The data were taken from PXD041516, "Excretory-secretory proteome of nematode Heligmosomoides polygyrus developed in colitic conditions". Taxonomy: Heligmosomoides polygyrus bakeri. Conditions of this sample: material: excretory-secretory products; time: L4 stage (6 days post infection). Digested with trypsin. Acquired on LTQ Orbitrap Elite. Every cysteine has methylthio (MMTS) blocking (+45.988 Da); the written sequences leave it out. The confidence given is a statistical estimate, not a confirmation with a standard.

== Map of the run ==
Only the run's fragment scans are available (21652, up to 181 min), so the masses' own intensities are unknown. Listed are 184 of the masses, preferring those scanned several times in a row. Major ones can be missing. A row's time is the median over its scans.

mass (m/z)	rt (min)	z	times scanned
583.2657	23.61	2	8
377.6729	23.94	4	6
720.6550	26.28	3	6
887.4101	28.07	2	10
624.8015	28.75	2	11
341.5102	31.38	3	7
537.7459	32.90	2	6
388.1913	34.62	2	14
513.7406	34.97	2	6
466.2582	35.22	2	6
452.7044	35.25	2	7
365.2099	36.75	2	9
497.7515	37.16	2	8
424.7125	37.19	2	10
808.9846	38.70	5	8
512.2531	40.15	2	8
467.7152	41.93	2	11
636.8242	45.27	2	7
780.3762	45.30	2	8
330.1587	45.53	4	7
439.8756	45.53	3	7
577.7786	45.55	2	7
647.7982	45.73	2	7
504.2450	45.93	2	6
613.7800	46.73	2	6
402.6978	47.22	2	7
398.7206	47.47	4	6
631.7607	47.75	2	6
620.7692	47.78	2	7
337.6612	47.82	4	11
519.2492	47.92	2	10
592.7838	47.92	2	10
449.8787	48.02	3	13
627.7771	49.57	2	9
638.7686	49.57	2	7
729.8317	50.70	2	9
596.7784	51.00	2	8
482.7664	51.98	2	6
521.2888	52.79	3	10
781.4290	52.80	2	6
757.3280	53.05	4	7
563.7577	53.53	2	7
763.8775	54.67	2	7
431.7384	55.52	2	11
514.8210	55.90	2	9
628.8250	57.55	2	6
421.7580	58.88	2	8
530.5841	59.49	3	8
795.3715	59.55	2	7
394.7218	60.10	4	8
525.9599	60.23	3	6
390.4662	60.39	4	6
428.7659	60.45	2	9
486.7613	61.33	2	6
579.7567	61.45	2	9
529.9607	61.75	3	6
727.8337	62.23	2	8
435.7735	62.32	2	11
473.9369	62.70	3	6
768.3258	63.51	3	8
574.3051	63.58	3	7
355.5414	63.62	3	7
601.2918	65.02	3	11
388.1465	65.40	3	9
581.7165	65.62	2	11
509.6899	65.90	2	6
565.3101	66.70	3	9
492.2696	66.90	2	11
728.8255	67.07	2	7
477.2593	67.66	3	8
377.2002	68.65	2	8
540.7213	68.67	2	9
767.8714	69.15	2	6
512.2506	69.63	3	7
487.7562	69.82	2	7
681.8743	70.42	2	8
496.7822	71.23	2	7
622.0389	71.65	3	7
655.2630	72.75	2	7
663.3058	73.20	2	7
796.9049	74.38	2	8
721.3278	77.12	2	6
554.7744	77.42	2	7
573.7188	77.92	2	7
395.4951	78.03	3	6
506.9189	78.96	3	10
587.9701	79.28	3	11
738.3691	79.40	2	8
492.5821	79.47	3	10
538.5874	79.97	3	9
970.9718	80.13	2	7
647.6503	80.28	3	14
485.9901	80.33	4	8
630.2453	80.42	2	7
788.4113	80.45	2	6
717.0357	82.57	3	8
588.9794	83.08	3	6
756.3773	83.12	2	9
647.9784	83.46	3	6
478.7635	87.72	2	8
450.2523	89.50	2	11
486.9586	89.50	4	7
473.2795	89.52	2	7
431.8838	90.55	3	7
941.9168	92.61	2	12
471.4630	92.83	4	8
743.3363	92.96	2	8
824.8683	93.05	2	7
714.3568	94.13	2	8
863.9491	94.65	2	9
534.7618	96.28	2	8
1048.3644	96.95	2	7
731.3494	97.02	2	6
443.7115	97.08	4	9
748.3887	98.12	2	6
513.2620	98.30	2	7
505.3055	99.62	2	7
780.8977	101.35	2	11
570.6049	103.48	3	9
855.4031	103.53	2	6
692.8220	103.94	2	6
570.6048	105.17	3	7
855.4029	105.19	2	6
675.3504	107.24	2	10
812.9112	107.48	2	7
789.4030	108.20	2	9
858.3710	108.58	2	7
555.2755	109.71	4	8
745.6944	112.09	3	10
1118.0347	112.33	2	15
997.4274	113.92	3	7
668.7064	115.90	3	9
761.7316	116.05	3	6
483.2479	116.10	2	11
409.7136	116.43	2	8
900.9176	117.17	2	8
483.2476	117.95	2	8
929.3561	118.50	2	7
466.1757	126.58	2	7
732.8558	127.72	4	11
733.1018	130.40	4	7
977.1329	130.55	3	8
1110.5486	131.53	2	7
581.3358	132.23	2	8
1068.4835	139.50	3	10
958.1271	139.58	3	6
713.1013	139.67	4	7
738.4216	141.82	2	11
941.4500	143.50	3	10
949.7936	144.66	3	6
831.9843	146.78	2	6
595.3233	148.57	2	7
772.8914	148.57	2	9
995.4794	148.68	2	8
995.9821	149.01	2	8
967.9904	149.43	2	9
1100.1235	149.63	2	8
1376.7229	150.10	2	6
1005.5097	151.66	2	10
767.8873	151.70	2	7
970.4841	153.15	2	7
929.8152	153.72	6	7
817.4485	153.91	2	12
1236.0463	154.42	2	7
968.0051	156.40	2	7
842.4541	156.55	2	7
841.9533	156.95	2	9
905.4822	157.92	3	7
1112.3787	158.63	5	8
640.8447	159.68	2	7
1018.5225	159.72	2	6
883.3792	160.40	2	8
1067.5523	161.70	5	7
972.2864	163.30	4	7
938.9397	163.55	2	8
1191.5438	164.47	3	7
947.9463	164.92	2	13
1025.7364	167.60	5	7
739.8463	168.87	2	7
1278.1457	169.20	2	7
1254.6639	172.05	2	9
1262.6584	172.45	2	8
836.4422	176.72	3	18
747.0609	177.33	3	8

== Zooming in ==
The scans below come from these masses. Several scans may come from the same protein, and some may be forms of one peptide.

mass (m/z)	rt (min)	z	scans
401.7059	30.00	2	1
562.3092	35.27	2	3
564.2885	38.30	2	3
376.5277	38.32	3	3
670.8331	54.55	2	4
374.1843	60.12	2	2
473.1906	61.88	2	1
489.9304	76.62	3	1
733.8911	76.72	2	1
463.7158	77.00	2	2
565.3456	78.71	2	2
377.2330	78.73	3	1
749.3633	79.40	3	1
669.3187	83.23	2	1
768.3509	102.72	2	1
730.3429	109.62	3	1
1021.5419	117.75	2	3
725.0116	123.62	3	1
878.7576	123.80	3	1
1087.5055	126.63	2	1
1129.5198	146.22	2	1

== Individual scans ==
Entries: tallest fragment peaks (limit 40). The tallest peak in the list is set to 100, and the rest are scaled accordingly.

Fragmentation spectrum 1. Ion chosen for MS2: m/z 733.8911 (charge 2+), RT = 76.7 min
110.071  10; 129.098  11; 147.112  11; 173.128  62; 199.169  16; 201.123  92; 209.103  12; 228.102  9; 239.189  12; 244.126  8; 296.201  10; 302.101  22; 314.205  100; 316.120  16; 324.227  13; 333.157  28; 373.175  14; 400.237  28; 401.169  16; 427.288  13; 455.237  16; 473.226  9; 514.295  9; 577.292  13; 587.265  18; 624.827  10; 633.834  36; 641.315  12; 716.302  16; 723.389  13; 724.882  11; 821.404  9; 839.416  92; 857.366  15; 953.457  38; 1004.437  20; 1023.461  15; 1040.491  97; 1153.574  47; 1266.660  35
Possible identities:
1) TVLLSNPTWGNHK (99%)
Peak labels:
110.071  10 Imm-H; 129.098  11 ?; 147.112  11 y_1; 173.128  62 a_2; 199.169  16 ?; 201.123  92 b_2; 209.103  12 ?; 228.102  9 ?; 239.189  12 ?; 244.126  8 ?; 296.201  10 b_3-H2O; 302.101  22 ?; 314.205  100 b_3; 316.120  16 ?; 324.227  13 ?; 333.157  28 ?; 373.175  14 ?; 400.237  28 ?; 401.169  16 ?; 427.288  13 b_4; 455.237  16 y_4; 473.226  9 ?; 514.295  9 ?; 577.292  13 y_10^2; 587.265  18 ?; 624.827  10 y_11-H2O^2; 633.834  36 y_11^2; 641.315  12 y_5; 716.302  16 ?; 723.389  13 ?; 724.882  11 parent-H2O^2; 821.404  9 y_7-H2O; 839.416  92 y_7; 857.366  15 ?; 953.457  38 y_8; 1004.437  20 ?; 1023.461  15 y_9-NH3; 1040.491  97 y_9; 1153.574  47 y_10; 1266.660  35 y_11

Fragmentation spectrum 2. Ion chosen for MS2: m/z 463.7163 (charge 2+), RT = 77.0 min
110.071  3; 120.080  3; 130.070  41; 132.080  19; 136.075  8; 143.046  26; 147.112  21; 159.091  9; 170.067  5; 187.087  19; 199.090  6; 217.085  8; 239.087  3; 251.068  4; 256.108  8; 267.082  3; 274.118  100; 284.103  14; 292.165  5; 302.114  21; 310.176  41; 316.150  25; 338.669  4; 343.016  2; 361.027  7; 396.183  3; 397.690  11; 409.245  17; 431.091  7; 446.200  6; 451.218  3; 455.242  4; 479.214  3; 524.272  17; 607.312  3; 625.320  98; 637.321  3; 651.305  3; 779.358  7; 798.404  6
Possible identities:
1) DWTDVYK (99%)
Peak labels:
110.071  3 ?; 120.080  3 ?; 130.070  41 ?; 132.080  19 ?; 136.075  8 Imm-Y; 143.046  26 ?; 147.112  21 y_1; 159.091  9 Imm-W; 170.067  5 ?; 187.087  19 ?; 199.090  6 ?; 217.085  8 ?; 239.087  3 ?; 251.068  4 ?; 256.108  8 ?; 267.082  3 ?; 274.118  100 a_2; 284.103  14 b_2-H2O; 292.165  5 y_2-H2O; 302.114  21 b_2; 310.176  41 y_2; 316.150  25 int(TDV); 338.669  4 ?; 343.016  2 ?; 361.027  7 ?; 396.183  3 ?; 397.690  11 y_6-NH3^2; 409.245  17 y_3; 431.091  7 ?; 446.200  6 ?; 451.218  3 ?; 455.242  4 ?; 479.214  3 int(TDVY); 524.272  17 y_4; 607.312  3 y_5-H2O; 625.320  98 y_5; 637.321  3 ?; 651.305  3 ?; 779.358  7 ?; 798.404  6 ?

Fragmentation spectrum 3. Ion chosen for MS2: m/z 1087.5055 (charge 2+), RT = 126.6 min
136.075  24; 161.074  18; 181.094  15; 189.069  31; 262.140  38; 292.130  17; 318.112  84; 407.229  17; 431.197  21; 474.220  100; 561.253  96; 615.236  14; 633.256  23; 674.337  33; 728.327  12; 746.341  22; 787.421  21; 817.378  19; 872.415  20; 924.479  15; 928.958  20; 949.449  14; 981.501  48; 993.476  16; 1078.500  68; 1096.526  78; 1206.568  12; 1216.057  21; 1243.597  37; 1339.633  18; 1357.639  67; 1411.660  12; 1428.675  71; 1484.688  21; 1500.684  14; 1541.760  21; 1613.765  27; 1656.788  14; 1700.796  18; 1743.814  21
Possible identities:
1) GMELSDLANFN[Deamidated]GHLLSPDDK (99%)
Peak labels:
136.075  24 ?; 161.074  18 a_2; 181.094  15 ?; 189.069  31 b_2; 262.140  38 y_2; 292.130  17 ?; 318.112  84 b_3; 407.229  17 ?; 431.197  21 b_4; 474.220  100 y_4; 561.253  96 y_5; 615.236  14 ?; 633.256  23 b_6; 674.337  33 y_6; 728.327  12 b_7-H2O; 746.341  22 b_7; 787.421  21 y_7; 817.378  19 b_8; 872.415  20 y_16^2; 924.479  15 y_8; 928.958  20 y_17^2; 949.449  14 ?; 981.501  48 y_9; 993.476  16 y_18^2; 1078.500  68 ?; 1096.526  78 y_10; 1206.568  12 ?; 1216.057  21 ?; 1243.597  37 y_11; 1339.633  18 y_12-H2O; 1357.639  67 y_12; 1411.660  12 y_13-NH3; 1428.675  71 y_13; 1484.688  21 ?; 1500.684  14 b_14; 1541.760  21 y_14; 1613.765  27 b_15; 1656.788  14 y_15; 1700.796  18 b_16; 1743.814  21 y_16

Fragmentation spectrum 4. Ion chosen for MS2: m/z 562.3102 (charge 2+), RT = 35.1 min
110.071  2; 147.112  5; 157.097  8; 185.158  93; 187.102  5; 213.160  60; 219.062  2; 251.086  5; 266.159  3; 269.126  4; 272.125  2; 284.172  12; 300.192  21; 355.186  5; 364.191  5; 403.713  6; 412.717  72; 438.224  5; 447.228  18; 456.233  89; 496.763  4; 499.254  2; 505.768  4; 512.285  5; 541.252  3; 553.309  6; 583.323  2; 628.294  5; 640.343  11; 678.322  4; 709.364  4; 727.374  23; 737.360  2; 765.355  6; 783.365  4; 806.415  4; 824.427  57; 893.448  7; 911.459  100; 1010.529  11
Possible identities:
1) IVSPSGAVEHK (99%)
Peak labels:
110.071  2 Imm-H; 147.112  5 y_1; 157.097  8 ?; 185.158  93 ?; 187.102  5 ?; 213.160  60 b_2; 219.062  2 ?; 251.086  5 ?; 266.159  3 y_2-H2O; 269.126  4 ?; 272.125  2 int(SPS); 284.172  12 y_2; 300.192  21 b_3; 355.186  5 y_7-H2O^2; 364.191  5 y_7^2; 403.713  6 y_8-H2O^2; 412.717  72 y_8^2; 438.224  5 ?; 447.228  18 y_9-H2O^2; 456.233  89 y_9^2; 496.763  4 y_10-H2O^2; 499.254  2 ?; 505.768  4 y_10^2; 512.285  5 y_4; 541.252  3 ?; 553.309  6 parent-H2O^2; 583.323  2 y_5; 628.294  5 ?; 640.343  11 y_6; 678.322  4 ?; 709.364  4 y_7-H2O; 727.374  23 y_7; 737.360  2 ?; 765.355  6 ?; 783.365  4 ?; 806.415  4 y_8-H2O; 824.427  57 y_8; 893.448  7 y_9-H2O; 911.459  100 y_9; 1010.529  11 y_10

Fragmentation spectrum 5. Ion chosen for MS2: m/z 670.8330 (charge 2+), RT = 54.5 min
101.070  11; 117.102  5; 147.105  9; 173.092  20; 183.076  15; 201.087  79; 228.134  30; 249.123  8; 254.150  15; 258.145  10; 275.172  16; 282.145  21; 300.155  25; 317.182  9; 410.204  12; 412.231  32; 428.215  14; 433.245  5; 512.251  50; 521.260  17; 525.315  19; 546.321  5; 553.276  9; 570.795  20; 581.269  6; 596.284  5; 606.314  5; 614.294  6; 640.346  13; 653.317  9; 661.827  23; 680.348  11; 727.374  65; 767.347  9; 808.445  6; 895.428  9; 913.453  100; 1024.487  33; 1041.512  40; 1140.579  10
Possible identities:
1) EAVQWSDIHQK (99%)
Peak labels:
101.070  11 Imm-Q; 117.102  5 ?; 147.105  9 ?; 173.092  20 a_2; 183.076  15 b_2-H2O; 201.087  79 b_2; 228.134  30 int(VQ); 249.123  8 ?; 254.150  15 ?; 258.145  10 y_2-NH3; 275.172  16 y_2; 282.145  21 b_3-H2O; 300.155  25 b_3; 317.182  9 ?; 410.204  12 b_4-H2O; 412.231  32 y_3; 428.215  14 b_4; 433.245  5 ?; 512.251  50 y_8-H2O^2; 521.260  17 y_8^2; 525.315  19 y_4; 546.321  5 ?; 553.276  9 ?; 570.795  20 y_9^2; 581.269  6 ?; 596.284  5 b_5-H2O; 606.314  5 y_10^2; 614.294  6 b_5; 640.346  13 y_5; 653.317  9 ?; 661.827  23 parent-H2O^2; 680.348  11 ?; 727.374  65 y_6; 767.347  9 ?; 808.445  6 ?; 895.428  9 ?; 913.453  100 y_7; 1024.487  33 y_8-NH3; 1041.512  40 y_8; 1140.579  10 y_9

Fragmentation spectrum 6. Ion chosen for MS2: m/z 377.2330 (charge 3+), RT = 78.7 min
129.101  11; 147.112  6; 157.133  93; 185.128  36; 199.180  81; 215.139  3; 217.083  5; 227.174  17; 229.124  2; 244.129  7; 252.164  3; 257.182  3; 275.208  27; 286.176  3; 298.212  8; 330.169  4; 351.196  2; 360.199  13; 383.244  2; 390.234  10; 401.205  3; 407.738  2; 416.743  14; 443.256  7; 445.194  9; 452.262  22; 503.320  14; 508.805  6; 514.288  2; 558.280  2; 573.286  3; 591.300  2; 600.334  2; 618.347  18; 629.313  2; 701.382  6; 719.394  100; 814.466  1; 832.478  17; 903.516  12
Possible identities:
1) LIAITDLDKK (99%)
Peak labels:
129.101  11 y_1-H2O; 147.112  6 y_1; 157.133  93 int(IA-CO); 185.128  36 int(IA); 199.180  81 a_2; 215.139  3 int(IT); 217.083  5 int(TD); 227.174  17 b_2; 229.124  2 ?; 244.129  7 int(DK); 252.164  3 y_4^2; 257.182  3 ?; 275.208  27 y_2; 286.176  3 int(AIT); 298.212  8 b_3; 330.169  4 ?; 351.196  2 y_6-H2O^2; 360.199  13 y_6^2; 383.244  2 ?; 390.234  10 y_3; 401.205  3 int(AITD); 407.738  2 y_7-H2O^2; 416.743  14 y_7^2; 443.256  7 y_8-H2O^2; 445.194  9 int(TDLD); 452.262  22 y_8^2; 503.320  14 y_4; 508.805  6 y_9^2; 514.288  2 ?; 558.280  2 ?; 573.286  3 ?; 591.300  2 ?; 600.334  2 y_5-H2O; 618.347  18 y_5; 629.313  2 ?; 701.382  6 y_6-H2O; 719.394  100 y_6; 814.466  1 y_7-H2O; 832.478  17 y_7; 903.516  12 y_8

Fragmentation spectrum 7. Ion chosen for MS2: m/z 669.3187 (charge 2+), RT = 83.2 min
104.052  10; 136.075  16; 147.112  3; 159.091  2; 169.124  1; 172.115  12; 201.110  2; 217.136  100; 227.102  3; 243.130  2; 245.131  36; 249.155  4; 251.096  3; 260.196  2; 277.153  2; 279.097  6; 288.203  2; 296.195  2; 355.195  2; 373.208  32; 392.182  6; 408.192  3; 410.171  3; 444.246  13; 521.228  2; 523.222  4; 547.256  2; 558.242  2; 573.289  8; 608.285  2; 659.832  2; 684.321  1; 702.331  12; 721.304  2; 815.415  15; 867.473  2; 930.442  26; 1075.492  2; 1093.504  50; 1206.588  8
Possible identities:
1) MLYDLEEAPEK (99%)
Peak labels:
104.052  10 Imm-M; 136.075  16 Imm-Y; 147.112  3 y_1; 159.091  2 ?; 169.124  1 ?; 172.115  12 ?; 201.110  2 ?; 217.136  100 a_2; 227.102  3 int(PE); 243.130  2 ?; 245.131  36 b_2; 249.155  4 ?; 251.096  3 ?; 260.196  2 ?; 277.153  2 int(LY); 279.097  6 int(YD); 288.203  2 ?; 296.195  2 ?; 355.195  2 y_3-H2O; 373.208  32 y_3; 392.182  6 int(LYD); 408.192  3 b_3; 410.171  3 ?; 444.246  13 y_4; 521.228  2 int(YDLE); 523.222  4 b_4; 547.256  2 y_9^2; 558.242  2 ?; 573.289  8 y_5; 608.285  2 ?; 659.832  2 ?; 684.321  1 y_6-H2O; 702.331  12 y_6; 721.304  2 ?; 815.415  15 y_7; 867.473  2 ?; 930.442  26 y_8; 1075.492  2 y_9-H2O; 1093.504  50 y_9; 1206.588  8 y_10

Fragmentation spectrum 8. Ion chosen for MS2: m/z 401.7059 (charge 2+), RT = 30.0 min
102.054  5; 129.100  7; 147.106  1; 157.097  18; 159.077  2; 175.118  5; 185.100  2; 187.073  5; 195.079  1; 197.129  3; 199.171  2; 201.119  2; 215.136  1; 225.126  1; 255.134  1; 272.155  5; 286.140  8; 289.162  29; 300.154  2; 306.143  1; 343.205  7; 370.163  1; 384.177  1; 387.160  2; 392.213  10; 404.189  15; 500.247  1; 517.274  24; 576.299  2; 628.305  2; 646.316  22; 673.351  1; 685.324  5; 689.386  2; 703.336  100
Possible identities:
1) VGELDNR (99%)
Peak labels:
102.054  5 Imm-E; 129.100  7 a_2; 147.106  1 ?; 157.097  18 b_2; 159.077  2 int(GE-CO); 175.118  5 y_1; 185.100  2 ?; 187.073  5 int(GE); 195.079  1 ?; 197.129  3 ?; 199.171  2 ?; 201.119  2 ?; 215.136  1 ?; 225.126  1 ?; 255.134  1 ?; 272.155  5 ?; 286.140  8 b_3; 289.162  29 y_2; 300.154  2 int(GEL); 306.143  1 ?; 343.205  7 ?; 370.163  1 ?; 384.177  1 ?; 387.160  2 y_3-NH3; 392.213  10 ?; 404.189  15 y_3; 500.247  1 y_4-NH3; 517.274  24 y_4; 576.299  2 ?; 628.305  2 ?; 646.316  22 y_5; 673.351  1 ?; 685.324  5 y_6-H2O; 689.386  2 ?; 703.336  100 y_6

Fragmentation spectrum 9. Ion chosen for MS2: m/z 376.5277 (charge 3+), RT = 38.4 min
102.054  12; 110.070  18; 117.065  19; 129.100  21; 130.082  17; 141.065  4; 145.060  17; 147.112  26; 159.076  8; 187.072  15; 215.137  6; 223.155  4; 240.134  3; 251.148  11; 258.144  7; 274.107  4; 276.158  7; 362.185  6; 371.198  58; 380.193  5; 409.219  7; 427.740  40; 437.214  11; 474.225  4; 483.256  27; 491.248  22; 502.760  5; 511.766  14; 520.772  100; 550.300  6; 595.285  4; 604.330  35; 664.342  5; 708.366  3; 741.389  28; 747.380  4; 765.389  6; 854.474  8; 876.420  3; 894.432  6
Possible identities:
1) SGELHLNTEK (99%)
Peak labels:
102.054  12 Imm-E; 110.070  18 Imm-H; 117.065  19 a_2; 129.100  21 ?; 130.082  17 ?; 141.065  4 ?; 145.060  17 b_2; 147.112  26 y_1; 159.076  8 int(GE-CO); 187.072  15 int(GE); 215.137  6 ?; 223.155  4 int(LH-CO); 240.134  3 ?; 251.148  11 int(LH); 258.144  7 y_2-H2O; 274.107  4 b_3; 276.158  7 y_2; 362.185  6 int(ELH-H2O); 371.198  58 y_6^2; 380.193  5 int(ELH); 409.219  7 ?; 427.740  40 y_7^2; 437.214  11 int(GELH); 474.225  4 y_4-NH3; 483.256  27 y_8-H2O^2; 491.248  22 y_4; 502.760  5 ?; 511.766  14 y_9-H2O^2; 520.772  100 y_9^2; 550.300  6 ?; 595.285  4 ?; 604.330  35 y_5; 664.342  5 ?; 708.366  3 ?; 741.389  28 y_6; 747.380  4 ?; 765.389  6 ?; 854.474  8 y_7; 876.420  3 ?; 894.432  6 ?

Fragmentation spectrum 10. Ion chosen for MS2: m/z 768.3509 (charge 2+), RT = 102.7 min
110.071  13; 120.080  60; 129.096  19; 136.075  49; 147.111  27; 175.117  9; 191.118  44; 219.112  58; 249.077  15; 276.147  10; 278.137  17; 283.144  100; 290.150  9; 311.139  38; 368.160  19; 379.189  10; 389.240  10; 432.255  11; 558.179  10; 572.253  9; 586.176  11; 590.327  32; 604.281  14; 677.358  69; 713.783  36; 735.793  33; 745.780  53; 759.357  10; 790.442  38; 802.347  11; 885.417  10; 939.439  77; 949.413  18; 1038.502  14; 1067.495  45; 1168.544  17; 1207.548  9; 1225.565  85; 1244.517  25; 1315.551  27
Possible identities:
1) YFGTQCLSGTGSLR (99%)
Peak labels:
110.071  13 ?; 120.080  60 Imm-F; 129.096  19 ?; 136.075  49 Imm-Y; 147.111  27 ?; 175.117  9 y_1; 191.118  44 ?; 219.112  58 ?; 249.077  15 ?; 276.147  10 ?; 278.137  17 ?; 283.144  100 a_2; 290.150  9 ?; 311.139  38 b_2; 368.160  19 b_3; 379.189  10 ?; 389.240  10 ?; 432.255  11 y_4; 558.179  10 ?; 572.253  9 ?; 586.176  11 ?; 590.327  32 y_6; 604.281  14 y_12-H2O^2; 677.358  69 y_7; 713.783  36 ?; 735.793  33 ?; 745.780  53 ?; 759.357  10 ?; 790.442  38 y_8; 802.347  11 ?; 885.417  10 ?; 939.439  77 y_9; 949.413  18 ?; 1038.502  14 ?; 1067.495  45 y_10; 1168.544  17 y_11; 1207.548  9 y_12-H2O; 1225.565  85 y_12; 1244.517  25 ?; 1315.551  27 ?

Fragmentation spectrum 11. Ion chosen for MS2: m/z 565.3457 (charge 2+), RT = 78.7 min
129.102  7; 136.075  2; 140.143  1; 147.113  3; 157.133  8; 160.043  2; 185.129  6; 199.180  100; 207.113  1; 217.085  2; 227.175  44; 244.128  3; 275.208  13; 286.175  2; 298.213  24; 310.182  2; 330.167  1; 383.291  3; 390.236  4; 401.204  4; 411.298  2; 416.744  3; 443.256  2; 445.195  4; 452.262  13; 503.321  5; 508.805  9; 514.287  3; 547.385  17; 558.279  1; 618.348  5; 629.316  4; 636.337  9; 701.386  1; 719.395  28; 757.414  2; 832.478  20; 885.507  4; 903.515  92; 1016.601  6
Same neutral mass as scan 6, at another charge and at about the same time. Shared peaks include that scan's y_4, y_5, y_6, y_7, y_7^2, y_8, y_8^2 and y_9^2.
Possible identities:
1) LIAITDLDKK (99%)
Peak labels:
129.102  7 y_1-H2O; 136.075  2 ?; 140.143  1 ?; 147.113  3 y_1; 157.133  8 int(IA-CO); 160.043  2 ?; 185.129  6 int(IA); 199.180  100 a_2; 207.113  1 ?; 217.085  2 int(TD); 227.175  44 b_2; 244.128  3 int(DK); 275.208  13 y_2; 286.175  2 int(AIT); 298.213  24 b_3; 310.182  2 ?; 330.167  1 int(ITD); 383.291  3 ?; 390.236  4 y_3; 401.204  4 int(AITD); 411.298  2 b_4; 416.744  3 y_7^2; 443.256  2 y_8-H2O^2; 445.195  4 int(TDLD); 452.262  13 y_8^2; 503.321  5 y_4; 508.805  9 y_9^2; 514.287  3 ?; 547.385  17 ?; 558.279  1 ?; 618.348  5 y_5; 629.316  4 ?; 636.337  9 ?; 701.386  1 y_6-H2O; 719.395  28 y_6; 757.414  2 ?; 832.478  20 y_7; 885.507  4 y_8-H2O; 903.515  92 y_8; 1016.601  6 y_9

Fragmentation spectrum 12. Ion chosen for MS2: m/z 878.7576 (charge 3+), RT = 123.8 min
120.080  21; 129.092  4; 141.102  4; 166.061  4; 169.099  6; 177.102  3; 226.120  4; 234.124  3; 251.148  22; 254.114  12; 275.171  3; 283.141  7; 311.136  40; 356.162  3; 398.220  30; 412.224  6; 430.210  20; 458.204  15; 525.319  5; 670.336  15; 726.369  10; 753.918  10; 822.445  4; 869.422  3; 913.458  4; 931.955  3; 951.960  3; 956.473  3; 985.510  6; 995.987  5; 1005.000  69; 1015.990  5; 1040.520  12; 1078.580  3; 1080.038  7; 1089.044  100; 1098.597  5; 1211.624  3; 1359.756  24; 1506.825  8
Relative to scan 5, this peptide measures about 1293.60 Da heavier. Recurring here: that scan's y_2, y_4 and y_7.
Possible identities:
1) [Gln->pyro-Glu]-QAAGFPAPGYLTHEAVQWSDIHQK (90%)
Peak labels:
120.080  21 Imm-F; 129.092  4 ?; 141.102  4 int(PA-CO); 166.061  4 ?; 169.099  6 int(PA); 177.102  3 ?; 226.120  4 a_3; 234.124  3 ?; 251.148  22 ?; 254.114  12 b_3; 275.171  3 y_2; 283.141  7 a_4; 311.136  40 b_4; 356.162  3 ?; 398.220  30 ?; 412.224  6 ?; 430.210  20 a_5; 458.204  15 b_5; 525.319  5 y_4; 670.336  15 ?; 726.369  10 ?; 753.918  10 ?; 822.445  4 ?; 869.422  3 ?; 913.458  4 y_7; 931.955  3 ?; 951.960  3 ?; 956.473  3 y_16^2; 985.510  6 ?; 995.987  5 y_17-H2O^2; 1005.000  69 y_17^2; 1015.990  5 ?; 1040.520  12 y_18^2; 1078.580  3 ?; 1080.038  7 y_19-H2O^2; 1089.044  100 y_19^2; 1098.597  5 ?; 1211.624  3 y_10; 1359.756  24 ?; 1506.825  8 ?

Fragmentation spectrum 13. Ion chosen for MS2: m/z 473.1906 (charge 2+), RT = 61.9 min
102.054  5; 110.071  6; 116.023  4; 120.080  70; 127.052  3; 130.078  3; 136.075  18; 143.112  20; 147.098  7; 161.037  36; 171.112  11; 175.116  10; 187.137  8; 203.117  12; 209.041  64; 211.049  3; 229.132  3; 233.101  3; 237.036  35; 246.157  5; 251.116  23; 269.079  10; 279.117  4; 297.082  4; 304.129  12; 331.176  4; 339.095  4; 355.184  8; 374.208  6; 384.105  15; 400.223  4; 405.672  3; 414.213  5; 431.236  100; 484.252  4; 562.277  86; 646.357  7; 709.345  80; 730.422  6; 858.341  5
Possible identities:
1) SCFMGQAR (99%)
Peak labels:
102.054  5 ?; 110.071  6 ?; 116.023  4 ?; 120.080  70 Imm-F; 127.052  3 ?; 130.078  3 ?; 136.075  18 ?; 143.112  20 ?; 147.098  7 ?; 161.037  36 ?; 171.112  11 ?; 175.116  10 y_1; 187.137  8 ?; 203.117  12 ?; 209.041  64 a_2; 211.049  3 ?; 229.132  3 y_2-NH3; 233.101  3 ?; 237.036  35 b_2; 246.157  5 y_2; 251.116  23 ?; 269.079  10 ?; 279.117  4 int(FM); 297.082  4 ?; 304.129  12 ?; 331.176  4 ?; 339.095  4 ?; 355.184  8 ?; 374.208  6 ?; 384.105  15 b_3; 400.223  4 ?; 405.672  3 ?; 414.213  5 y_4-NH3; 431.236  100 y_4; 484.252  4 ?; 562.277  86 y_5; 646.357  7 ?; 709.345  80 y_6; 730.422  6 ?; 858.341  5 y_7

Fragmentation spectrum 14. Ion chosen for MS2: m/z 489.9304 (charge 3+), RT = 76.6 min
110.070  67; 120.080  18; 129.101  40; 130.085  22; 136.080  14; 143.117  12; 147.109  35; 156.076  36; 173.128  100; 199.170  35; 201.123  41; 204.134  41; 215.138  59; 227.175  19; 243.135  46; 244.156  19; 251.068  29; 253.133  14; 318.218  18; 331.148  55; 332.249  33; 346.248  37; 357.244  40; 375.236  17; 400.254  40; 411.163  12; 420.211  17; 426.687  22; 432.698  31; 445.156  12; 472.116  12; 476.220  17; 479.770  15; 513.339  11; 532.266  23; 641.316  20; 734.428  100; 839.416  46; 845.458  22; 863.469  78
Possible identities:
1) TVLLSNPTWGNHK via the M+1 peak (75%)
2) other (25%)
Peak labels:
110.070  67 Imm-H; 120.080  18 ?; 129.101  40 y_1-H2O; 130.085  22 y_1-NH3; 136.080  14 ?; 143.117  12 ?; 147.109  35 ?; 156.076  36 ?; 173.128  100 a_2; 199.170  35 ?; 201.123  41 b_2; 204.134  41 ?; 215.138  59 ?; 227.175  19 ?; 243.135  46 ?; 244.156  19 ?; 251.068  29 ?; 253.133  14 ?; 318.218  18 ?; 331.148  55 ?; 332.249  33 ?; 346.248  37 ?; 357.244  40 ?; 375.236  17 ?; 400.254  40 ?; 411.163  12 ?; 420.211  17 y_7^2; 426.687  22 ?; 432.698  31 ?; 445.156  12 ?; 472.116  12 ?; 476.220  17 ?; 479.770  15 ?; 513.339  11 ?; 532.266  23 ?; 641.316  20 y_5; 734.428  100 ?; 839.416  46 y_7; 845.458  22 ?; 863.469  78 ?

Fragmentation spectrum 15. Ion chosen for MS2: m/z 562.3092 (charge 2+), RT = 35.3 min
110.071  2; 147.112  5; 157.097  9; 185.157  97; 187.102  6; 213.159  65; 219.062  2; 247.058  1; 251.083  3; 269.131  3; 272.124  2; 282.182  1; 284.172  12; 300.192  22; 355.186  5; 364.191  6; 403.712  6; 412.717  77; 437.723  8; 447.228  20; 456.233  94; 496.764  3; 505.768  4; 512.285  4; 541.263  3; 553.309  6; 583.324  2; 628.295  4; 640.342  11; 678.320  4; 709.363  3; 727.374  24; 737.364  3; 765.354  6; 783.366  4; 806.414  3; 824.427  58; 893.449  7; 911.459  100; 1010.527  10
Same precursor as scan 4 and at about the same time. Shared peaks include scan 4's y_7, y_7^2, y_8, y_8^2, y_9, y_9^2, y_10 and y_10^2.
Possible identities:
1) IVSPSGAVEHK (99%)
Peak labels:
110.071  2 Imm-H; 147.112  5 y_1; 157.097  9 ?; 185.157  97 ?; 187.102  6 ?; 213.159  65 b_2; 219.062  2 ?; 247.058  1 ?; 251.083  3 ?; 269.131  3 ?; 272.124  2 int(SPS); 282.182  1 b_3-H2O; 284.172  12 y_2; 300.192  22 b_3; 355.186  5 y_7-H2O^2; 364.191  6 y_7^2; 403.712  6 y_8-H2O^2; 412.717  77 y_8^2; 437.723  8 ?; 447.228  20 y_9-H2O^2; 456.233  94 y_9^2; 496.764  3 y_10-H2O^2; 505.768  4 y_10^2; 512.285  4 y_4; 541.263  3 int(PSGAVE); 553.309  6 parent-H2O^2; 583.324  2 y_5; 628.295  4 ?; 640.342  11 y_6; 678.320  4 ?; 709.363  3 y_7-H2O; 727.374  24 y_7; 737.364  3 ?; 765.354  6 ?; 783.366  4 ?; 806.414  3 y_8-H2O; 824.427  58 y_8; 893.449  7 y_9-H2O; 911.459  100 y_9; 1010.527  10 y_10

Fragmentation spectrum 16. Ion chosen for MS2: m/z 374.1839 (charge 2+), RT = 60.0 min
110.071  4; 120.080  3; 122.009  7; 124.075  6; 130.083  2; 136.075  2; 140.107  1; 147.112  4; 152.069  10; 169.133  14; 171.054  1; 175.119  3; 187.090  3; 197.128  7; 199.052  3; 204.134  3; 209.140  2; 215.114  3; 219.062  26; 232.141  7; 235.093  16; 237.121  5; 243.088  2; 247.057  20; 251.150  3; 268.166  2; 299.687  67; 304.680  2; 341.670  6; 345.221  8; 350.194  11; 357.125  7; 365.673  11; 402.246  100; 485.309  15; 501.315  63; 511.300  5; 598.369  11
Possible identities:
1) CPVGLGR (99%)
Peak labels:
110.071  4 ?; 120.080  3 ?; 122.009  7 a_1; 124.075  6 ?; 130.083  2 ?; 136.075  2 ?; 140.107  1 ?; 147.112  4 ?; 152.069  10 ?; 169.133  14 int(PV-CO); 171.054  1 ?; 175.119  3 y_1; 187.090  3 ?; 197.128  7 int(PV); 199.052  3 ?; 204.134  3 ?; 209.140  2 ?; 215.114  3 y_2-NH3; 219.062  26 a_2; 232.141  7 y_2; 235.093  16 ?; 237.121  5 ?; 243.088  2 ?; 247.057  20 b_2; 251.150  3 ?; 268.166  2 ?; 299.687  67 y_6^2; 304.680  2 ?; 341.670  6 ?; 345.221  8 y_3; 350.194  11 ?; 357.125  7 ?; 365.673  11 parent-NH3^2; 402.246  100 y_4; 485.309  15 ?; 501.315  63 y_5; 511.300  5 ?; 598.369  11 y_6

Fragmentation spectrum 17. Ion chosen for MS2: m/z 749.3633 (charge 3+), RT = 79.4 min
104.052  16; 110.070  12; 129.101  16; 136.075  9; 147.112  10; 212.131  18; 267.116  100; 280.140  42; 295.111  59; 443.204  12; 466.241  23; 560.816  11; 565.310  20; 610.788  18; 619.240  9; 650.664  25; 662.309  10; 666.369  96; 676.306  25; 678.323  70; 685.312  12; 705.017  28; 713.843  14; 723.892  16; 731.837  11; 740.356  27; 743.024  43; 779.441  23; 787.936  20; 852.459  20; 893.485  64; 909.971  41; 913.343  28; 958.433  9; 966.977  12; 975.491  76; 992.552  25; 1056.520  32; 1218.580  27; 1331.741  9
Possible identities:
1) MYMDEKDPNKVNLTVGAYR via the M+2 peak (99%)
Peak labels:
104.052  16 Imm-M; 110.070  12 ?; 129.101  16 ?; 136.075  9 Imm-Y; 147.112  10 ?; 212.131  18 ?; 267.116  100 a_2; 280.140  42 ?; 295.111  59 b_2; 443.204  12 ?; 466.241  23 y_4; 560.816  11 ?; 565.310  20 y_5; 610.788  18 ?; 619.240  9 ?; 650.664  25 y_17^3; 662.309  10 ?; 666.369  96 ?; 676.306  25 b_11^2; 678.323  70 ?; 685.312  12 ?; 705.017  28 y_18^3; 713.843  14 ?; 723.892  16 y_13^2; 731.837  11 ?; 740.356  27 ?; 743.024  43 parent-NH3^3; 779.441  23 y_7; 787.936  20 y_14^2; 852.459  20 y_15^2; 893.485  64 y_8; 909.971  41 y_16^2; 913.343  28 b_7; 958.433  9 ?; 966.977  12 y_17-NH3^2; 975.491  76 y_17^2; 992.552  25 y_9; 1056.520  32 ?; 1218.580  27 ?; 1331.741  9 y_12

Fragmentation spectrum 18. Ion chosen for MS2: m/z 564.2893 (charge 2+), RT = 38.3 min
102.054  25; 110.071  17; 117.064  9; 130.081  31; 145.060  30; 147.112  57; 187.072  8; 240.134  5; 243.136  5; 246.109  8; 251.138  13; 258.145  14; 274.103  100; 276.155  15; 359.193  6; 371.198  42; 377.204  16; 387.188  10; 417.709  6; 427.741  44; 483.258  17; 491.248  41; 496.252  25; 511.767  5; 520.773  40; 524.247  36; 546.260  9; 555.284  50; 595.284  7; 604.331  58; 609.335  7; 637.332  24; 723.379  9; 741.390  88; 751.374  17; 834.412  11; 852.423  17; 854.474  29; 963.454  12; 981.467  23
The same neutral mass as scan 9, at another charge and at about the same time. Shared peaks include that scan's y_2, y_4, y_5, y_6, y_6^2, y_7, y_7^2 and y_9^2.
Possible identities:
1) SGELHLNTEK (99%)
Peak labels:
102.054  25 Imm-E; 110.071  17 Imm-H; 117.064  9 a_2; 130.081  31 ?; 145.060  30 b_2; 147.112  57 y_1; 187.072  8 int(GE); 240.134  5 ?; 243.136  5 int(EL); 246.109  8 a_3; 251.138  13 ?; 258.145  14 y_2-H2O; 274.103  100 b_3; 276.155  15 y_2; 359.193  6 y_3-H2O; 371.198  42 y_6^2; 377.204  16 y_3; 387.188  10 b_4; 417.709  6 b_8-H2O^2; 427.741  44 y_7^2; 483.258  17 y_8-H2O^2; 491.248  41 y_4; 496.252  25 a_5; 511.767  5 y_9-H2O^2; 520.773  40 y_9^2; 524.247  36 b_5; 546.260  9 ?; 555.284  50 parent-H2O^2; 595.284  7 ?; 604.331  58 y_5; 609.335  7 a_6; 637.332  24 b_6; 723.379  9 y_6-H2O; 741.390  88 y_6; 751.374  17 b_7; 834.412  11 b_8-H2O; 852.423  17 b_8; 854.474  29 y_7; 963.454  12 b_9-H2O; 981.467  23 b_9

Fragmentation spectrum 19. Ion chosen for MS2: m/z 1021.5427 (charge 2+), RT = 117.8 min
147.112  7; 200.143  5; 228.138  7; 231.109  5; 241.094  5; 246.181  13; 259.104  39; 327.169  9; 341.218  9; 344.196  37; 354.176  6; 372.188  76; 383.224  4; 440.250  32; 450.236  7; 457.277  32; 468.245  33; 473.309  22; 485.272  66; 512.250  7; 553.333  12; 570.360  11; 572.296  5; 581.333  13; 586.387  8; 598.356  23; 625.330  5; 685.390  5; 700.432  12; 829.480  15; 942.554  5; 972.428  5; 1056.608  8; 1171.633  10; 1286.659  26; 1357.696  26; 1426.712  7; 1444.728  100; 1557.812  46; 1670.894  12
Possible identities:
1) GSNLLISADDNIENIQVVK (99%)
Peak labels:
147.112  7 y_1; 200.143  5 ?; 228.138  7 ?; 231.109  5 a_3; 241.094  5 b_3-H2O; 246.181  13 y_2; 259.104  39 b_3; 327.169  9 ?; 341.218  9 int(NLL); 344.196  37 a_4; 354.176  6 b_4-H2O; 372.188  76 b_4; 383.224  4 ?; 440.250  32 ?; 450.236  7 ?; 457.277  32 a_5; 468.245  33 b_5-NH3; 473.309  22 y_4; 485.272  66 b_5; 512.250  7 ?; 553.333  12 ?; 570.360  11 a_6; 572.296  5 ?; 581.333  13 b_6-NH3; 586.387  8 y_5; 598.356  23 b_6; 625.330  5 ?; 685.390  5 b_7; 700.432  12 y_6; 829.480  15 y_7; 942.554  5 y_8; 972.428  5 ?; 1056.608  8 y_9; 1171.633  10 y_10; 1286.659  26 y_11; 1357.696  26 y_12; 1426.712  7 y_13-H2O; 1444.728  100 y_13; 1557.812  46 y_14; 1670.894  12 y_15

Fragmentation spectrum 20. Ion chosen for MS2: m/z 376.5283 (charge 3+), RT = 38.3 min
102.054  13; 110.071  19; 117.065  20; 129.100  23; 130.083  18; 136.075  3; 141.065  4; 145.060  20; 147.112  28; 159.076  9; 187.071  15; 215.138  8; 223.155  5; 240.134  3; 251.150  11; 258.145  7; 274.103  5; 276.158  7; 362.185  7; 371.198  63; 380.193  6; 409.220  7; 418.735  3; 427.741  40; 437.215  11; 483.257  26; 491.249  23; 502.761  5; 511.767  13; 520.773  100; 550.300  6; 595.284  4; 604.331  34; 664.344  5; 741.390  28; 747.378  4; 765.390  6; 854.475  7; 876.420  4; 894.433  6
The same neutral mass as scan 18, in a different charge state and at about the same time. Recurring here: that scan's y_2, y_4, y_5, y_6, y_6^2, y_7, y_7^2 and y_9^2.
Possible identities:
1) SGELHLNTEK (99%)
Peak labels:
102.054  13 Imm-E; 110.071  19 Imm-H; 117.065  20 a_2; 129.100  23 ?; 130.083  18 ?; 136.075  3 ?; 141.065  4 ?; 145.060  20 b_2; 147.112  28 y_1; 159.076  9 int(GE-CO); 187.071  15 int(GE); 215.138  8 ?; 223.155  5 int(LH-CO); 240.134  3 ?; 251.150  11 int(LH); 258.145  7 y_2-H2O; 274.103  5 b_3; 276.158  7 y_2; 362.185  7 int(ELH-H2O); 371.198  63 y_6^2; 380.193  6 int(ELH); 409.220  7 ?; 418.735  3 y_7-H2O^2; 427.741  40 y_7^2; 437.215  11 int(GELH); 483.257  26 y_8-H2O^2; 491.249  23 y_4; 502.761  5 ?; 511.767  13 y_9-H2O^2; 520.773  100 y_9^2; 550.300  6 ?; 595.284  4 ?; 604.331  34 y_5; 664.344  5 ?; 741.390  28 y_6; 747.378  4 ?; 765.390  6 ?; 854.475  7 y_7; 876.420  4 ?; 894.433  6 ?

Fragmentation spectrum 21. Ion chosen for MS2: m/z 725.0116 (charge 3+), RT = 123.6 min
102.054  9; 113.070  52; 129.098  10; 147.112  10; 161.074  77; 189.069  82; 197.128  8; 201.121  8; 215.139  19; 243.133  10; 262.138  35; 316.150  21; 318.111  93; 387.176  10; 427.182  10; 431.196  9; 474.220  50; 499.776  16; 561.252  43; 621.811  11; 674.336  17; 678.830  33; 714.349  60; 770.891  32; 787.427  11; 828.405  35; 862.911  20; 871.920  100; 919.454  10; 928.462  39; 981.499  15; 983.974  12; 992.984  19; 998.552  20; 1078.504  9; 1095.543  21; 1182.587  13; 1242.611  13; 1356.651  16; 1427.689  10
Compared with scan 3, the neutral mass is about 0.98 Da lighter. The peaks in common include that scan's b_2, b_3, b_4, y_2, y_4, y_5, y_6 and y_9. Shifted by that mass, divided by the ion's charge: that scan's y_10 to 1095.543, y_11 to 1242.611, y_12 to 1356.651, y_13 to 1427.689, y_16^2 to 871.920.
Possible identities:
1) GMELSDLANFNGHLLSPDDK (99%)
Peak labels:
102.054  9 Imm-E; 113.070  52 ?; 129.098  10 ?; 147.112  10 y_1; 161.074  77 a_2; 189.069  82 b_2; 197.128  8 ?; 201.121  8 ?; 215.139  19 int(EL-CO); 243.133  10 int(EL); 262.138  35 y_2; 316.150  21 int(LSD); 318.111  93 b_3; 387.176  10 ?; 427.182  10 ?; 431.196  9 b_4; 474.220  50 y_4; 499.776  16 ?; 561.252  43 y_5; 621.811  11 y_11^2; 674.336  17 y_6; 678.830  33 y_12^2; 714.349  60 y_13^2; 770.891  32 y_14^2; 787.427  11 ?; 828.405  35 y_15^2; 862.911  20 y_16-H2O^2; 871.920  100 y_16^2; 919.454  10 y_17-H2O^2; 928.462  39 y_17^2; 981.499  15 y_9; 983.974  12 y_18-H2O^2; 992.984  19 y_18^2; 998.552  20 ?; 1078.504  9 ?; 1095.543  21 y_10; 1182.587  13 ?; 1242.611  13 y_11; 1356.651  16 y_12; 1427.689  10 y_13

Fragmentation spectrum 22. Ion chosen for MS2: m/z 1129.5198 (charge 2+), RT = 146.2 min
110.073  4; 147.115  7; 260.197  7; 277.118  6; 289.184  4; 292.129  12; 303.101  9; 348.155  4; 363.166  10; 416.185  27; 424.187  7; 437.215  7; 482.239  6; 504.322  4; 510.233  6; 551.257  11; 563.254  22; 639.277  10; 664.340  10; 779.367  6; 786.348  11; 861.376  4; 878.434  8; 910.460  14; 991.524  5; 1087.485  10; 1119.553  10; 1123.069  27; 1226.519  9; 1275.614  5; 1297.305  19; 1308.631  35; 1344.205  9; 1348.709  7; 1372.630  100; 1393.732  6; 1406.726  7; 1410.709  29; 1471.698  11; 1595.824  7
Possible identities:
1) GYAAFEFVP[Oxidation]GTCDYMIVAIK via the M+1 peak (70%)
2) GYAAFEFVPGTCDYM[Oxidation]IVAIK via the M+1 peak (20%)
Peak labels, taking the likeliest candidate:
110.073  4 ?; 147.115  7 y_1; 260.197  7 y_2; 277.118  6 ?; 289.184  4 ?; 292.129  12 b_3; 303.101  9 ?; 348.155  4 int(AFE); 363.166  10 b_4; 416.185  27 ?; 424.187  7 int(FEF); 437.215  7 ?; 482.239  6 a_5; 504.322  4 ?; 510.233  6 b_5; 551.257  11 ?; 563.254  22 ?; 639.277  10 b_6; 664.340  10 ?; 779.367  6 ?; 786.348  11 b_7; 861.376  4 ?; 878.434  8 ?; 910.460  14 ?; 991.524  5 ?; 1087.485  10 ?; 1119.553  10 ?; 1123.069  27 ?; 1226.519  9 ?; 1275.614  5 ?; 1297.305  19 ?; 1308.631  35 ?; 1344.205  9 ?; 1348.709  7 ?; 1372.630  100 y_12; 1393.732  6 ?; 1406.726  7 ?; 1410.709  29 ?; 1471.698  11 y_13; 1595.824  7 ?

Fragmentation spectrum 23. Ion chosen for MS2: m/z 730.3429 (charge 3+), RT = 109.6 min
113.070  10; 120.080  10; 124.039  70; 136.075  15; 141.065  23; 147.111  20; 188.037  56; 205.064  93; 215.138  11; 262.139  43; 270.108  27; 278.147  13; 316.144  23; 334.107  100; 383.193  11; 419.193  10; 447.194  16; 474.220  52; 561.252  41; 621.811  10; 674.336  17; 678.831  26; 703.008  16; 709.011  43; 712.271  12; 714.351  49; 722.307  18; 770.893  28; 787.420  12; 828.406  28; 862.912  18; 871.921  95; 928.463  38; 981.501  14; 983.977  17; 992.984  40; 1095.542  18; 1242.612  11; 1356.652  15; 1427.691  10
Against scan 21, this peptide measures about 15.99 Da heavier. Recurring here: scan 21's y_12^2, y_13, y_13^2, y_14^2, y_15^2, y_16^2, y_17^2 and y_18^2. Moved by the same mass: scan 21's b_2 to 205.064, b_3 to 334.107, b_4 to 447.194.
Possible identities:
1) GM[Oxidation]ELSDLANFNGHLLSPDDK (99%)
Peak labels:
113.070  10 ?; 120.080  10 Imm-F; 124.039  70 ?; 136.075  15 ?; 141.065  23 b_2-CH4SO; 147.111  20 y_1; 188.037  56 ?; 205.064  93 b_2; 215.138  11 ?; 262.139  43 y_2; 270.108  27 b_3-CH4SO; 278.147  13 ?; 316.144  23 ?; 334.107  100 b_3; 383.193  11 b_4-CH4SO; 419.193  10 a_4; 447.194  16 b_4; 474.220  52 y_4; 561.252  41 y_5; 621.811  10 y_11^2; 674.336  17 y_6; 678.831  26 y_12^2; 703.008  16 ?; 709.011  43 parent-CH4SO^3; 712.271  12 ?; 714.351  49 y_13^2; 722.307  18 ?; 770.893  28 y_14^2; 787.420  12 y_7; 828.406  28 y_15^2; 862.912  18 y_16-H2O^2; 871.921  95 y_16^2; 928.463  38 y_17^2; 981.501  14 y_9; 983.977  17 y_18-H2O^2; 992.984  40 y_18^2; 1095.542  18 y_10; 1242.612  11 y_11; 1356.652  15 y_12; 1427.691  10 y_13

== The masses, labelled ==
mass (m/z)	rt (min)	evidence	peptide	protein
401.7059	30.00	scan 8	VGELDNR	Apyrase (A0A183G8J6)
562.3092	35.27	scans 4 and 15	IVSPSGAVEHK	Apyrase (A0A183G8J6)
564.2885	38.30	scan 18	SGELHLNTEK	Apyrase (A0A183G8J6)
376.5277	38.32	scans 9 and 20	SGELHLNTEK	Apyrase (A0A183G8J6)
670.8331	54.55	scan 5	EAVQWSDIHQK	Apyrase (A0A183G8J6)
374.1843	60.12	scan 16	CPVGLGR	HTH_48 domain-containing protein (A0A3P8F4J5)
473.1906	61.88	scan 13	SCFMGQAR	HTH_48 domain-containing protein (A0A3P8F4J5)
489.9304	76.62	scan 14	TVLLSNPTWGNHK via the M+1 peak (uncertain)	Aspartate aminotransferase (A0A183FI07), if the peptide is right
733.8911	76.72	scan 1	TVLLSNPTWGNHK	Aspartate aminotransferase (A0A183FI07)
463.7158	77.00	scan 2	DWTDVYK	Apyrase (A0A183G8J6)
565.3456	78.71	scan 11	LIAITDLDKK	Apyrase (A0A183G8J6)
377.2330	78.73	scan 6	LIAITDLDKK	Apyrase (A0A183G8J6)
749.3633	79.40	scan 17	MYMDEKDPNKVNLTVGAYR via the M+2 peak	Aspartate aminotransferase (A0A183FI07)
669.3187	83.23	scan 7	MLYDLEEAPEK	Aspartate aminotransferase (A0A183FI07)
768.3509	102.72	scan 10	YFGTQCLSGTGSLR	Aspartate aminotransferase (A0A183FI07)
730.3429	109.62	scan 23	GM[Oxidation]ELSDLANFNGHLLSPDDK	Apyrase (A0A183G8J6)
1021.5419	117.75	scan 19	GSNLLISADDNIENIQVVK	Apyrase (A0A183G8J6)
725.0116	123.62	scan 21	GMELSDLANFNGHLLSPDDK	Apyrase (A0A183G8J6)
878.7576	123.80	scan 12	[Gln->pyro-Glu]-QAAGFPAPGYLTHEAVQWSDIHQK	Apyrase (A0A183G8J6)
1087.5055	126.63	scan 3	GMELSDLANFN[Deamidated]GHLLSPDDK	Apyrase (A0A183G8J6)
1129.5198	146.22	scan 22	GYAAFEFVP[Oxidation]GTCDYMIVAIK via the M+1 peak (site uncertain)	Apyrase (A0A183G8J6)

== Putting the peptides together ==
- Scans 1, 7, 10 and 17: 4 peptides of Aspartate aminotransferase (HPBE_LOCUS6469, A0A183FI07). These scans cover residues 21-39, 98-111, 125-137 and 166-176 of its 408 residues. Scan 14 may belong here too.
- Scans 2, 3, 4, 5, 6, 8, 9, 11, 12, 15, 18, 19, 20, 21, 22 and 23: 10 peptides of Apyrase (A0A183G8J6). These scans cover residues 18-27, 43-52, 77-96, 163-180, 184-207, 229-254 and 257-276 of its 316 residues.
- Scans 13 and 16: 2 peptides of HTH_48 domain-containing protein (HPBE_LOCUS20256, A0A3P8F4J5). These scans cover residues 102-108 and 148-155 of its 159 residues.